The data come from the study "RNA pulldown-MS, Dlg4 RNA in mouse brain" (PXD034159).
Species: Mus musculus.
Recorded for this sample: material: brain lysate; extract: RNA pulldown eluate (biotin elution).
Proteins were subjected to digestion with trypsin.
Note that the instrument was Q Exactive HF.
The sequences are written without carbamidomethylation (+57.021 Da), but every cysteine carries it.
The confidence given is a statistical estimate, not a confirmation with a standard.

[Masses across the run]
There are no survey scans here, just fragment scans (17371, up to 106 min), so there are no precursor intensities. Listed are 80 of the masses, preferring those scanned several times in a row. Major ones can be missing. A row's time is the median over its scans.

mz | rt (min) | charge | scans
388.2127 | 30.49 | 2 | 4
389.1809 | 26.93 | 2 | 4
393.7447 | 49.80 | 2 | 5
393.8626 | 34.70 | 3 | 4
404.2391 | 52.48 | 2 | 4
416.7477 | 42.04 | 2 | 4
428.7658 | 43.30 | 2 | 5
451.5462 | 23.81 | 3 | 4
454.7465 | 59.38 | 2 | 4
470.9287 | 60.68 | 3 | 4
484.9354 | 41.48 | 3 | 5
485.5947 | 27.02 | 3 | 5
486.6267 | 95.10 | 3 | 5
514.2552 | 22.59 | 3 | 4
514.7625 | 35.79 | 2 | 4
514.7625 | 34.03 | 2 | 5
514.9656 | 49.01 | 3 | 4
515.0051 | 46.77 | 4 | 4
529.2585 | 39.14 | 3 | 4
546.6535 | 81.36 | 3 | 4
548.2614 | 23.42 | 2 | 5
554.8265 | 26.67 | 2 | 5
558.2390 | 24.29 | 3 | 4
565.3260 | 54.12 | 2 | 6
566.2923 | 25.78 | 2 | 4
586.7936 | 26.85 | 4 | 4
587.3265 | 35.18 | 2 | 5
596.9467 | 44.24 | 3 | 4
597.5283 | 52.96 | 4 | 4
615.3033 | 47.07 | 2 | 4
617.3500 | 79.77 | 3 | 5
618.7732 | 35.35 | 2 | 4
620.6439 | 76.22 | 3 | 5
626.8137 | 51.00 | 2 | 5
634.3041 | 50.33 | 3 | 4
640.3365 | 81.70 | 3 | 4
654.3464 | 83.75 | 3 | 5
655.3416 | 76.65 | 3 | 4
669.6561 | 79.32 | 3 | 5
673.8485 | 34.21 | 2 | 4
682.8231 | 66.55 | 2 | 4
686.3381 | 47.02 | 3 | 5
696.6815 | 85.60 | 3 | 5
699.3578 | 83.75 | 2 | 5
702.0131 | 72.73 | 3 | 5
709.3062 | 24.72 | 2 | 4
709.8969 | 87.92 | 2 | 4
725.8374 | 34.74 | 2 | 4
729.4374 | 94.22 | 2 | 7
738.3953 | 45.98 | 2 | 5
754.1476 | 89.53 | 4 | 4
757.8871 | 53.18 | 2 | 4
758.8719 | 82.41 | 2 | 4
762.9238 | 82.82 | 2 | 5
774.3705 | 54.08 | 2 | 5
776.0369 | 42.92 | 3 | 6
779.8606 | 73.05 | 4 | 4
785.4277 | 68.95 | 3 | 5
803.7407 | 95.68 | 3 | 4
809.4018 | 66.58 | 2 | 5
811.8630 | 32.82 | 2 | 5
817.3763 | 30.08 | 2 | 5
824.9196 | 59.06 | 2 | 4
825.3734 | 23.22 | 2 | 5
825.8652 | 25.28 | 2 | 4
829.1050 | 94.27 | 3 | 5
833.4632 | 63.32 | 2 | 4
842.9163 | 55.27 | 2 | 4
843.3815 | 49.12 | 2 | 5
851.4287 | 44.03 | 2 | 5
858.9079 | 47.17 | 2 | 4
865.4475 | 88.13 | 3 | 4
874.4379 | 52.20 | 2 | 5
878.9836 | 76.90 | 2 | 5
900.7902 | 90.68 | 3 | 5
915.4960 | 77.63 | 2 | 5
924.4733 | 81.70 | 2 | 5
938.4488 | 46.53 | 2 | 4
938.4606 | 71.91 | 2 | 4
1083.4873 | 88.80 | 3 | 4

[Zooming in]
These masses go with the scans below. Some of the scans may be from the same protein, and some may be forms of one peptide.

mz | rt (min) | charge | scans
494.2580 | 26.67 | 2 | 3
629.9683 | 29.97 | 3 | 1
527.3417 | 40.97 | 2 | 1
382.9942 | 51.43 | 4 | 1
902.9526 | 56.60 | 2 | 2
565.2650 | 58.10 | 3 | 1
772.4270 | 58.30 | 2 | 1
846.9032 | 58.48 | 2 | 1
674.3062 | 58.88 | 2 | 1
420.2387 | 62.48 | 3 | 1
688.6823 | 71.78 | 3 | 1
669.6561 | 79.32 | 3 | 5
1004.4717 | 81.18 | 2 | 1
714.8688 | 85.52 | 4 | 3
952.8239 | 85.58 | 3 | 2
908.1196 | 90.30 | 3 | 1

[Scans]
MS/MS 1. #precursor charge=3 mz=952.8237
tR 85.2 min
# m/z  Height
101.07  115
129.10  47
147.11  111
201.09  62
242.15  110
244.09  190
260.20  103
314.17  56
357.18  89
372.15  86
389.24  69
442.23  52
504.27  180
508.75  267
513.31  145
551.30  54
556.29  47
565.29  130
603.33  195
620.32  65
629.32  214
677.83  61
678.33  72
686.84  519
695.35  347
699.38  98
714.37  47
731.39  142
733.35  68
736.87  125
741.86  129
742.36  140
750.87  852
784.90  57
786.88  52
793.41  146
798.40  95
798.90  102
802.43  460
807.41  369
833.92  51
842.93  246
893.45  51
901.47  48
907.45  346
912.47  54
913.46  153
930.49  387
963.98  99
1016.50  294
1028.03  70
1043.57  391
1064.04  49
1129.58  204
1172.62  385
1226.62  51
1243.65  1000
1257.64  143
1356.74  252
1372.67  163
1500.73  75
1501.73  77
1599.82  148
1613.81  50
Peptide: RKLDGETTDLQDQIAELQAQVDELK [confident]
From: Myosin-10 (Myh10, Q61879)
What each peak is:
- y1, 147.11
- y2, 260.20
- y3, 389.24
- y4, 504.27
- y5, 603.33
- y6, 731.39
- y7, 802.43
- y8, 930.49
- y9, 1043.57
- y10, 1172.62
- y11, 1243.65
- y12, 1356.74
- y14, 1599.82
- b4, 513.31
- b6, 699.38
- b8, 901.47
- b9, 1016.50
- b9²⁺, 508.75
- b10, 1129.58
- b10²⁺, 565.29
- b11, 1257.64
- b11²⁺, 629.32
- b12, 1372.67
- b12²⁺, 686.84
- b13, 1500.73
- b13²⁺, 750.87
- b14, 1613.81
- b14²⁺, 807.41
- b15²⁺, 842.93
- b16²⁺, 907.45
- b17²⁺, 963.98
- y1-H2O, 129.10
- y6-NH3, 714.37
- y8-H2O, 912.47
- y8-NH3, 913.46
- y11-NH3, 1226.62
- b8-H2O²⁺, 442.23
- b10-H2O²⁺, 556.29
- b11-H2O²⁺, 620.32
- b12-H2O²⁺, 677.83
- b12-NH3²⁺, 678.33
- b13-H2O²⁺, 741.86
- b13-NH3²⁺, 742.36
- b14-H2O²⁺, 798.40
- b14-NH3²⁺, 798.90
- b15-H2O²⁺, 833.92
- internal AE, 201.09
- internal LQ, 242.15
- internal QD, 244.09
- internal IAE, 314.17
- internal DLQ, 357.18
- internal QDQ, 372.15
- immonium Q, 101.07
- b13 iso1, 1501.73

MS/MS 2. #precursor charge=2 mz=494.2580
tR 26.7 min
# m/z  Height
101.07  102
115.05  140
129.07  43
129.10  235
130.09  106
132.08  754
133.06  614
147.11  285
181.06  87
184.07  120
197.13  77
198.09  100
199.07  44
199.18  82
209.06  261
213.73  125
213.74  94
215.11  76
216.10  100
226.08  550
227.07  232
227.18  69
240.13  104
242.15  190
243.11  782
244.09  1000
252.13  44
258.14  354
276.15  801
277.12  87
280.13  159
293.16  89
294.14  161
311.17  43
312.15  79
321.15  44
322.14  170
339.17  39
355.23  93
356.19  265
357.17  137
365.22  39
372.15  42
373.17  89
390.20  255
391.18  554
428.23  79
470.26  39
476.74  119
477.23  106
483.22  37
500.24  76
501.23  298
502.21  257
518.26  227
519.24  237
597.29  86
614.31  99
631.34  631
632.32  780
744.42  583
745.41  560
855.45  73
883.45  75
Peptide: N[+0.9840]QILQNEK [fairly confident]; NQILQN[+0.9840]EK [doubtful]; NQ[+0.9840]ILQNEK [doubtful]
The site of the modification is ambiguous.
From: Myosin-10 (Myh10, Q61879)
What each peak is, assuming the first:
- y1, 147.11
- y2, 276.15
- y3, 390.20
- y4, 518.26
- y5, 631.34
- y6, 744.42
- b2, 244.09
- b3, 357.17
- b4, 470.26
- y1-H2O, 129.10
- y1-NH3, 130.09
- y2-H2O, 258.14
- y3-NH3, 373.17
- y4-H2O, 500.24
- y4-NH3, 501.23
- y5-NH3, 614.31
- y7-NH3, 855.45
- y7-NH3²⁺, 428.23
- b2-H2O, 226.08
- b2-NH3, 227.07
- b3-H2O, 339.17
- a2, 216.10
- internal IL-CO, 199.18
- internal QN-CO, 215.11
- internal IL, 227.18
- internal QI, 242.15
- internal QN, 243.11
- internal QIL, 355.23
- internal LQN, 356.19
- internal QNE, 372.15
- immonium Q, 101.07

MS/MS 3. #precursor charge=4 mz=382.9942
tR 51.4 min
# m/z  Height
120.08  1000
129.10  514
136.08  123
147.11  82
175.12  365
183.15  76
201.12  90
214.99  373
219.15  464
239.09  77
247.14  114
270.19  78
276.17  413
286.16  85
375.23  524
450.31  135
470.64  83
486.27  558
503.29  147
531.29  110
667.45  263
Peptide: VFTKVKPLLQVTR [fairly confident]
From: Myosin-10 (Myh10, Q61879)
What each peak is:
- y1, 175.12
- y2, 276.17
- y3, 375.23
- y4, 503.29
- b2, 247.14
- y4-NH3, 486.27
- a2, 219.15
- internal VT, 201.12
- immonium F, 120.08

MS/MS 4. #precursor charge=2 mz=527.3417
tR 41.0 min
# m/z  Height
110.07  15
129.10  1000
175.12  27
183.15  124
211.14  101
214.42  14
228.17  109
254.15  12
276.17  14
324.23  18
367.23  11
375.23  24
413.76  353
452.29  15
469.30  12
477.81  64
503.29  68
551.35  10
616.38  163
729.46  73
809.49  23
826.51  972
Against scan 3, the neutral mass is about 475.28 Da lighter. Recurring here: that scan's y1, y2, y3 and y4.
Peptide: VKPLLQVTR [confident]
From: Myosin-10 (Myh10, Q61879) (or a close relative)
What each peak is:
- y1, 175.12
- y2, 276.17
- y3, 375.23
- y4, 503.29
- y5, 616.38
- y6, 729.46
- y7, 826.51
- y7²⁺, 413.76
- y8²⁺, 477.81
- b2, 228.17
- y7-NH3, 809.49
- y8-NH3²⁺, 469.30
- b2-NH3, 211.14
- internal PLL, 324.23
- internal PLLQ, 452.29
- internal PLLQV, 551.35

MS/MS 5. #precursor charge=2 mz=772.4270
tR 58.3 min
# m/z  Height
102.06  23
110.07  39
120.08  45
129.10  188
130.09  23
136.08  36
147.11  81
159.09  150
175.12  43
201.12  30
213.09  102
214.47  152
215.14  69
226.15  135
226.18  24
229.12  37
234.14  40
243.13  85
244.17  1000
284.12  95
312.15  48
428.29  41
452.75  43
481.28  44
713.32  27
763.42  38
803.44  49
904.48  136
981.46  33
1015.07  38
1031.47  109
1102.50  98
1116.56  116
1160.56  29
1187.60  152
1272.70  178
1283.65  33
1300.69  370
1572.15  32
Peptide: QRYEILTPN[+0.9840]AIPK [confident]
From: Myosin-10 (Myh10, Q61879) (or a close relative)
What each peak is:
- y1, 147.11
- y2, 244.17
- y4, 428.29
- b6, 803.44
- b7, 904.48
- b7²⁺, 452.75
- b9, 1116.56
- b10, 1187.60
- b11, 1300.69
- y1-H2O, 129.10
- y1-NH3, 130.09
- y2-H2O, 226.15
- b11-NH3, 1283.65
- a11, 1272.70
- precursor-H2O²⁺, 763.42
- internal PN[+0.9840], 213.09
- internal LT, 215.14
- internal EI, 243.13
- internal PN[+0.9840]A, 284.12
- immonium E, 102.06
- immonium Y, 136.08

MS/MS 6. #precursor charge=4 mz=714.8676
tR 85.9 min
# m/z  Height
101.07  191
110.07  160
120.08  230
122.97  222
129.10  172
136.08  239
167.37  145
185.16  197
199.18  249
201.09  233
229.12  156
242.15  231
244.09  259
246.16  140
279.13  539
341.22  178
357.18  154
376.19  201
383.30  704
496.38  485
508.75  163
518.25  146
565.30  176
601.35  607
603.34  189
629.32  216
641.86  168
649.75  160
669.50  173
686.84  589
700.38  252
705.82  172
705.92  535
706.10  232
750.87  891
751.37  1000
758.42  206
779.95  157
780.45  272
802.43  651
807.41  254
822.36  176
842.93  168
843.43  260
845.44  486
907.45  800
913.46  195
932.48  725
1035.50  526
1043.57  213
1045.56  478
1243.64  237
Same neutral mass as scan 1, in a different charge state. The peaks in common include that scan's b13²⁺, b14²⁺, b15²⁺, b16²⁺, y5, y7, y9 and y11.
Peptide: RKLDGETTDLQDQIAELQAQVDELK [fairly confident]
From: Myosin-10 (Myh10, Q61879)
What each peak is:
- y5, 603.34
- y7, 802.43
- y9, 1043.57
- y11, 1243.64
- b9²⁺, 508.75
- b10²⁺, 565.30
- b11²⁺, 629.32
- b12²⁺, 686.84
- b13²⁺, 750.87
- b14²⁺, 807.41
- b15²⁺, 842.93
- b16²⁺, 907.45
- y1-H2O, 129.10
- y8-NH3, 913.46
- internal DLQ, 357.18
- immonium Q, 101.07
- b13²⁺ iso1, 751.37
- b15²⁺ iso1, 843.43

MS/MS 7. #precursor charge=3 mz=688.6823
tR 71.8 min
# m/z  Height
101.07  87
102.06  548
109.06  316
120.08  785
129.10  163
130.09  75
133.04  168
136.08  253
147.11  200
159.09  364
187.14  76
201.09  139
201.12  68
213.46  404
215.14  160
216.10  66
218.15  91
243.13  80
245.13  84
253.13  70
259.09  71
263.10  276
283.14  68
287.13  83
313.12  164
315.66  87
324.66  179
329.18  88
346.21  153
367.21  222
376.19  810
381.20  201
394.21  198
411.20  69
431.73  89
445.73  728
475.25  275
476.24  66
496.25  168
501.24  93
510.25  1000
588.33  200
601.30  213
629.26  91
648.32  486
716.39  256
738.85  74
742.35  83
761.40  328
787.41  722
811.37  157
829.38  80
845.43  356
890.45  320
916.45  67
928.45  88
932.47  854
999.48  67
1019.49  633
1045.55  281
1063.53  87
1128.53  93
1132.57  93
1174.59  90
Peptide: [-17.0265]-QRHATALEELSEQLEQAK [confident]
From: Myosin-10 (Myh10, Q61879)
What each peak is:
- y1, 147.11
- y2, 218.15
- y3, 346.21
- y4, 475.25
- y5, 588.33
- y6, 716.39
- y7, 845.43
- y8, 932.47
- y9, 1045.55
- y10, 1174.59
- b4, 476.24
- b6, 648.32
- b6²⁺, 324.66
- b7, 761.40
- b7²⁺, 381.20
- b8, 890.45
- b8²⁺, 445.73
- b9, 1019.49
- b9²⁺, 510.25
- b10, 1132.57
- b13²⁺, 738.85
- y1-H2O, 129.10
- y1-NH3, 130.09
- y2-NH3, 201.12
- y3-NH3, 329.18
- b6-H2O²⁺, 315.66
- b9-H2O²⁺, 501.24
- b11-H2O²⁺, 601.30
- internal LE-CO, 215.14
- internal LE, 243.13
- internal EE, 259.09
- immonium Q, 101.07
- immonium E, 102.06
Another precursor seems to contribute: AYHEQLSVAEITNACFEPANQMVK (4+, m/z 688.33): b5 629.26, b6 742.35, y7 787.41, b7 829.38, y8 916.45, b8 928.45, b9 999.48, y9 1063.53, b10 1128.53

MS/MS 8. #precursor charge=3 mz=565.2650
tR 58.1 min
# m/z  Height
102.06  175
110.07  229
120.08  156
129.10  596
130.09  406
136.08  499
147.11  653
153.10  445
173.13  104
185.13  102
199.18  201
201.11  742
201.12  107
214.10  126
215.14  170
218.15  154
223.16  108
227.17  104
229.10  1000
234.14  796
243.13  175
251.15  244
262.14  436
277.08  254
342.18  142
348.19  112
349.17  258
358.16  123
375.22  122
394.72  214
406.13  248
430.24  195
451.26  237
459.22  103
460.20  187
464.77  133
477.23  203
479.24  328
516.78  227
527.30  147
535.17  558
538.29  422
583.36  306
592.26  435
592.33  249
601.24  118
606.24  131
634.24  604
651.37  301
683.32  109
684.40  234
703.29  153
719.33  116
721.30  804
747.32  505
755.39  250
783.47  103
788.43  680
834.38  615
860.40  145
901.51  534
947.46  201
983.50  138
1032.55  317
Peptide: M[+15.9949]EEEVLLLEDQN[+0.9840]SK [fairly confident]
From: Myosin-10 (Myh10, Q61879)
What each peak is:
- y1, 147.11
- y2, 234.14
- y3, 349.17
- y4, 477.23
- y5, 592.26
- y6, 721.30
- y7, 834.38
- y8, 947.46
- b2, 277.08
- b3, 406.13
- b4, 535.17
- b5, 634.24
- b6, 747.32
- b7, 860.40
- y1-H2O, 129.10
- y1-NH3, 130.09
- y4-H2O, 459.22
- y4-NH3, 460.20
- y6-H2O, 703.29
- b6-CH4SO, 683.32
- a5, 606.24
- a6, 719.33
- internal EEV, 358.16
- immonium E, 102.06

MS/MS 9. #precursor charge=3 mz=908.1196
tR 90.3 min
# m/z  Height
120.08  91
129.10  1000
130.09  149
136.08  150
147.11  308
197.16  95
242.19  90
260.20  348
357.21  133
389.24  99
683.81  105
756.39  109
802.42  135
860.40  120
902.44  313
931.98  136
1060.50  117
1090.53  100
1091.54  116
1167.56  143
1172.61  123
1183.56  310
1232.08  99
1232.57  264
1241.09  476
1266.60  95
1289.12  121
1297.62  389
Relative to scan 1, the neutral mass is about 134.11 Da lighter. Recurring here: that scan's y1, y2, y3, y7 and y10. Moved by the same mass, divided by the ion's charge: scan 1's b13²⁺ to 683.81 (b12²⁺ here).
Peptide: KLDGETTDLQDQIAELQAQVDELK, carrying a sodium ion in place of a proton (+21.982 Da) at an undetermined site [fairly confident]
From: Myosin-10 (Myh10, Q61879)
What each peak is:
- y1, 147.11
- y2, 260.20
- y3, 389.24
- y7, 802.42
- y10, 1172.61
- y16²⁺, 931.98
- y19²⁺, 1090.53
- y21²⁺, 1183.56
- y22²⁺, 1241.09
- y23²⁺, 1297.62
- b2, 242.19
- b3, 357.21
- b8, 860.40
- b12²⁺, 683.81
- b19²⁺, 1060.50
- b21²⁺, 1167.56
- b22²⁺, 1232.08
- y1-H2O, 129.10
- y1-NH3, 130.09
- y22-NH3²⁺, 1232.57
- y23-NH3²⁺, 1289.12
- precursor-NH3³⁺, 902.44

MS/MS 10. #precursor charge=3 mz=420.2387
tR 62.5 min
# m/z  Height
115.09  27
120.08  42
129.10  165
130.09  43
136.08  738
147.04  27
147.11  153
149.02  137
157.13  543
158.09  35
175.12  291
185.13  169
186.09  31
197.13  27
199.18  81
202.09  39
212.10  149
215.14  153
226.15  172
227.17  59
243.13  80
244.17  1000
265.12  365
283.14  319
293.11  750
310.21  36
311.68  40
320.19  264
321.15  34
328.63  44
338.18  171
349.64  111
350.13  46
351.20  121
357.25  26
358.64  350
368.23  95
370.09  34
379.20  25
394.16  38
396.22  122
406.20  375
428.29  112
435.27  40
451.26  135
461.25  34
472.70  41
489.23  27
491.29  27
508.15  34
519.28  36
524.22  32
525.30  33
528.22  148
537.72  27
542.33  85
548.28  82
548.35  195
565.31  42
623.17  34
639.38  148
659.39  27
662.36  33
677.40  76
Relative to scan 5, this peptide measures about 285.15 Da lighter. Shared peaks include that scan's y1, y2 and y4.
Peptide: YEILTPNAIPK [confident]
From: Myosin-10 (Myh10, Q61879) (or a close relative)
What each peak is:
- y1, 147.11
- y2, 244.17
- y3, 357.25
- y4, 428.29
- y5, 542.33
- y6, 639.38
- y6²⁺, 320.19
- b2, 293.11
- b3, 406.20
- b4, 519.28
- y1-H2O, 129.10
- y1-NH3, 130.09
- y2-H2O, 226.15
- y5-NH3, 525.30
- y6-NH3²⁺, 311.68
- a2, 265.12
- a4, 491.29
- internal AI-CO, 157.13
- internal NA-CO, 158.09
- internal AI, 185.13
- internal NA, 186.09
- internal LT-H2O, 197.13
- internal IL-CO, 199.18
- internal PN, 212.10
- internal LT, 215.14
- internal IL, 227.17
- internal EI, 243.13
- internal PNA, 283.14
- internal PNAI, 396.22
- immonium Y, 136.08

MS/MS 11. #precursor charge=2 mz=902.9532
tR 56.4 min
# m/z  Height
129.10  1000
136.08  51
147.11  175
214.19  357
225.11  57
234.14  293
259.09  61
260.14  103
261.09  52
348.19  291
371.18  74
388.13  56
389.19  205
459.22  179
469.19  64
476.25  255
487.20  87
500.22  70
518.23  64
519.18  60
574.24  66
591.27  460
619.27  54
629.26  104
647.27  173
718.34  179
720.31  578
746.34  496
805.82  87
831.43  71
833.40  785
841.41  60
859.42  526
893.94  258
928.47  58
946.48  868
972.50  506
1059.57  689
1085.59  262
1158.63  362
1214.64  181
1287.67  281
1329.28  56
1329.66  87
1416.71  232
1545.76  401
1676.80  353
Peptide: KMEEEVLLLEDQNSK [confident]
From: Myosin-10 (Myh10, Q61879)
What each peak is:
- y1, 147.11
- y2, 234.14
- y3, 348.19
- y4, 476.25
- y5, 591.27
- y6, 720.31
- y7, 833.40
- y8, 946.48
- y9, 1059.57
- y10, 1158.63
- y11, 1287.67
- y12, 1416.71
- y13, 1545.76
- y14, 1676.80
- b2, 260.14
- b3, 389.19
- b4, 518.23
- b5, 647.27
- b6, 746.34
- b7, 859.42
- b8, 972.50
- b9, 1085.59
- b10, 1214.64
- b11, 1329.66
- y1-H2O, 129.10
- y4-NH3, 459.22
- y5-NH3, 574.24
- y8-H2O, 928.47
- b3-H2O, 371.18
- b4-H2O, 500.22
- b5-H2O, 629.26
- b7-H2O, 841.41
- a5, 619.27
- a6, 718.34
- a7, 831.43
- precursor-H2O²⁺, 893.94
- internal EE, 259.09
- internal ME, 261.09
- internal EEE, 388.13
- internal EEEV, 487.20
- internal MEEE, 519.18

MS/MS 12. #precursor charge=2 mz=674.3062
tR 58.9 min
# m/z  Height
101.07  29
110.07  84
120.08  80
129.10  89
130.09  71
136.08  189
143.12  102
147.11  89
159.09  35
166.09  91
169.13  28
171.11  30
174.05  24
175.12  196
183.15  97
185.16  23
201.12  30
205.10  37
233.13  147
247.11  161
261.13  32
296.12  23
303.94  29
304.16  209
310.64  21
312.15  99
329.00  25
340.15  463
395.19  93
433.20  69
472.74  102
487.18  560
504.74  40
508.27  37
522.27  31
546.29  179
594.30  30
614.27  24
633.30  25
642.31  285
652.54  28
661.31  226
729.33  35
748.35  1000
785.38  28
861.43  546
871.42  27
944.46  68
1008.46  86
Peptide: [-17.0265]-QEVM[+15.9949]ISDLEER [confident]
From: Myosin-10 (Myh10, Q61879)
What each peak is:
- y1, 175.12
- y2, 304.16
- y3, 433.20
- y4, 546.29
- y5, 661.31
- y6, 748.35
- y7, 861.43
- y8, 1008.46
- y8²⁺, 504.74
- b3, 340.15
- b4, 487.18
- y8-CH4SO, 944.46
- y8-CH4SO²⁺, 472.74
- a3, 312.15
- precursor-CH4SO²⁺, 642.31
- internal IS, 201.12
- internal M[+15.9949]I-CO, 233.13
- internal VM[+15.9949], 247.11
- internal M[+15.9949]I, 261.13
- immonium Q, 101.07

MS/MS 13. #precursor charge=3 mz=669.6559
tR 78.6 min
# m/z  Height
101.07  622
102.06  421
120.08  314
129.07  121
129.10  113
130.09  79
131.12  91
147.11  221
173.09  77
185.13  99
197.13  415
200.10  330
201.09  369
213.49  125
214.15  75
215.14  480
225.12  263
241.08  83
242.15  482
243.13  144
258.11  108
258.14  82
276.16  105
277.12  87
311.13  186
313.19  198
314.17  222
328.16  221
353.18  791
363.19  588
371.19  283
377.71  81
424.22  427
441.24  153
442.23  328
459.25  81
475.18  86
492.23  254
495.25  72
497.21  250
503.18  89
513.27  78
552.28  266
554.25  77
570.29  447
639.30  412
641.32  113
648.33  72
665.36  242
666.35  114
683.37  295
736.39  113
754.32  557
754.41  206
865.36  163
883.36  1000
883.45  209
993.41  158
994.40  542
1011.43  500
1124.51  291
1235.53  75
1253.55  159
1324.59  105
Peptide: ELQAQIAELQEDFESEK [confident]
From: Myosin-10 (Myh10, Q61879)
What each peak is:
- y1, 147.11
- y2, 276.16
- y3, 363.19
- y4, 492.23
- y5, 639.30
- y6, 754.32
- y7, 883.36
- y8, 1011.43
- y9, 1124.51
- y10, 1253.55
- y11, 1324.59
- b2, 243.13
- b3, 371.19
- b4, 442.23
- b5, 570.29
- b6, 683.37
- b7, 754.41
- b8, 883.45
- y1-H2O, 129.10
- y1-NH3, 130.09
- y2-H2O, 258.14
- y3-H2O²⁺, 173.09
- y7-H2O, 865.36
- y8-H2O, 993.41
- y8-NH3, 994.40
- y8-H2O²⁺, 497.21
- y9-NH3²⁺, 554.25
- y10-H2O, 1235.53
- b2-H2O, 225.12
- b3-H2O, 353.18
- b4-H2O, 424.22
- b5-H2O, 552.28
- b6-H2O, 665.36
- b7-H2O, 736.39
- a1, 102.06
- a2, 215.14
- internal IA, 185.13
- internal QA, 200.10
- internal AE, 201.09
- internal LQ-CO, 214.15
- internal LQ, 242.15
- internal QE, 258.11
- internal FE, 277.12
- internal LQA, 313.19
- internal IAE, 314.17
- internal QAQ, 328.16
- internal LQAQ, 441.24
- immonium Q, 101.07
- immonium F, 120.08

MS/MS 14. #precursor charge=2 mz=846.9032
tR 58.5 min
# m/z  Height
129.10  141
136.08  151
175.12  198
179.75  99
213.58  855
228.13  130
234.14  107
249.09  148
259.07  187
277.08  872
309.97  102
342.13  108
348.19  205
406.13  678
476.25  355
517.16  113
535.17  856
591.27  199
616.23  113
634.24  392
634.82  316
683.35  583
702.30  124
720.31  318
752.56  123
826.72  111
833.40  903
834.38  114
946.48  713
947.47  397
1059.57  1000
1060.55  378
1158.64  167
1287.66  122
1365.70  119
Relative to scan 8, this peptide measures about 0.98 Da lighter. The peaks in common include that scan's b2, b3, b4, b5 and y2. Shifted by that mass: scan 8's y3 to 348.19, y4 to 476.25, y5 to 591.27, y6 to 720.31, y7 to 833.40.
Peptide: M[+15.9949]EEEVLLLEDQNSK [confident]
From: Myosin-10 (Myh10, Q61879)
What each peak is:
- y2, 234.14
- y3, 348.19
- y4, 476.25
- y5, 591.27
- y6, 720.31
- y7, 833.40
- y8, 946.48
- y9, 1059.57
- y10, 1158.64
- y11, 1287.66
- b2, 277.08
- b3, 406.13
- b4, 535.17
- b5, 634.24
- y1-H2O, 129.10
- y6-H2O, 702.30
- b2-H2O, 259.07
- b3-CH4SO, 342.13
- b4-H2O, 517.16
- b5-H2O, 616.23
- a2, 249.09

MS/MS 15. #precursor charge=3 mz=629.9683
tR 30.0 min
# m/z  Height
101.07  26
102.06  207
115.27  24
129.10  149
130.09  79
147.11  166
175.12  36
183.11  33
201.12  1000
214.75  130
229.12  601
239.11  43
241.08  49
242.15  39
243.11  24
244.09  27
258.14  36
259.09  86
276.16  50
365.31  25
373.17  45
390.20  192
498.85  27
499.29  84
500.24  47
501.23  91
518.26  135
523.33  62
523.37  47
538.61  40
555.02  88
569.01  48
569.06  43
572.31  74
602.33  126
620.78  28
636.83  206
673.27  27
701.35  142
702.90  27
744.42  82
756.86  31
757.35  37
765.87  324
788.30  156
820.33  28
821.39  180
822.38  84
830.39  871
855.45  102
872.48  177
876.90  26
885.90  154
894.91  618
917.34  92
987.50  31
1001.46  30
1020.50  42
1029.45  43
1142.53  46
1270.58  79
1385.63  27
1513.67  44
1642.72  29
Compared with scan 2, this peptide measures about 900.38 Da heavier. Recurring here: scan 2's y1, y2, y3, y4 and y6.
Peptide: VEEEEERN[+0.9840]QILQNEK [fairly confident]; VEEEEERNQ[+0.9840]ILQNEK [doubtful]
The site of the modification is ambiguous.
From: Myosin-10 (Myh10, Q61879)
What each peak is, assuming the first:
- y1, 147.11
- y2, 276.16
- y3, 390.20
- y4, 518.26
- y6, 744.42
- y7, 872.48
- y8, 987.50
- y9²⁺, 572.31
- y10²⁺, 636.83
- y11²⁺, 701.35
- y12²⁺, 765.87
- y13²⁺, 830.39
- y14²⁺, 894.91
- b2, 229.12
- y1-H2O, 129.10
- y1-NH3, 130.09
- y2-H2O, 258.14
- y3-NH3, 373.17
- y4-H2O, 500.24
- y4-NH3, 501.23
- y7-NH3, 855.45
- y12-H2O²⁺, 756.86
- y12-NH3²⁺, 757.35
- y13-H2O²⁺, 821.39
- y14-H2O²⁺, 885.90
- a2, 201.12
- internal EE-H2O, 241.08
- internal QI, 242.15
- internal QN, 243.11
- internal N[+0.9840]Q, 244.09
- internal EE, 259.09
- immonium Q, 101.07
- immonium E, 102.06

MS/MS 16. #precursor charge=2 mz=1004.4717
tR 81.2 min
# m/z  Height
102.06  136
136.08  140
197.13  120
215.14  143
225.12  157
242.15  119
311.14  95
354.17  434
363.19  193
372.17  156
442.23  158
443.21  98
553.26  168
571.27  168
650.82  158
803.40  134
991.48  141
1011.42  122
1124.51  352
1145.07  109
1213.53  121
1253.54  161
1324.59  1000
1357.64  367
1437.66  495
Compared with scan 13, the neutral mass is about 0.98 Da heavier. Recurring here: scan 13's y3, y8, y9, y10 and y11. Moved by the same mass: that scan's b3 to 372.17, b4 to 443.21, b5 to 571.27.
Peptide: ELQ[+0.9840]AQIAELQEDFESEK [confident]
From: Myosin-10 (Myh10, Q61879)
What each peak is:
- y3, 363.19
- y8, 1011.42
- y9, 1124.51
- y10, 1253.54
- y11, 1324.59
- y12, 1437.66
- b3, 372.17
- b4, 443.21
- b5, 571.27
- b2-H2O, 225.12
- b3-H2O, 354.17
- b5-H2O, 553.26
- a1, 102.06
- a2, 215.14
- internal QI, 242.15
- internal LQ[+0.9840]AQ, 442.23

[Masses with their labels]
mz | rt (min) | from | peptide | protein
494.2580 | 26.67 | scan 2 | N[+0.9840]QILQNEK (site uncertain) | Myh10
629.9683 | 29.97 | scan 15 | VEEEEERN[+0.9840]QILQNEK (site uncertain) | Myh10
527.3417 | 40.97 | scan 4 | VKPLLQVTR | Myh10 (or a close relative)
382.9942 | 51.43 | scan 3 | VFTKVKPLLQVTR | Myh10
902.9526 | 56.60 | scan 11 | KMEEEVLLLEDQNSK | Myh10
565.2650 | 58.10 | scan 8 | M[+15.9949]EEEVLLLEDQN[+0.9840]SK | Myh10
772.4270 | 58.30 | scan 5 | QRYEILTPN[+0.9840]AIPK | Myh10 (or a close relative)
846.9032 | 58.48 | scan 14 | M[+15.9949]EEEVLLLEDQNSK | Myh10
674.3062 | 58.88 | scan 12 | [-17.0265]-QEVM[+15.9949]ISDLEER | Myh10
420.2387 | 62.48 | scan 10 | YEILTPNAIPK | Myh10 (or a close relative)
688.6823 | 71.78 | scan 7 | [-17.0265]-QRHATALEELSEQLEQAK | Myh10
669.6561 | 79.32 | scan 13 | ELQAQIAELQEDFESEK | Myh10
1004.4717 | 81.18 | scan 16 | ELQ[+0.9840]AQIAELQEDFESEK | Myh10
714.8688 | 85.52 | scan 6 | RKLDGETTDLQDQIAELQAQVDELK | Myh10
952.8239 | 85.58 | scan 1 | RKLDGETTDLQDQIAELQAQVDELK | Myh10
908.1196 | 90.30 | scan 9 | KLDGETTDLQDQIAELQAQVDELK, carrying a sodium ion in place of a proton (+21.982 Da) at an undetermined site | Myh10

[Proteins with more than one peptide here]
- Scans 1, 2, 3, 4, 5, 6, 7, 8, 9, 10, 11, 12, 13, 14, 15 and 16: 13 peptides of Myosin-10 (Myh10, Q61879). These scans cover residues 726-738, 837-849, 931-945, 982-996, 1032-1042, 1058-1082, 1115-1131 and 1199-1216 of its 1976 residues. 3 of the peptides could also come from a close relative.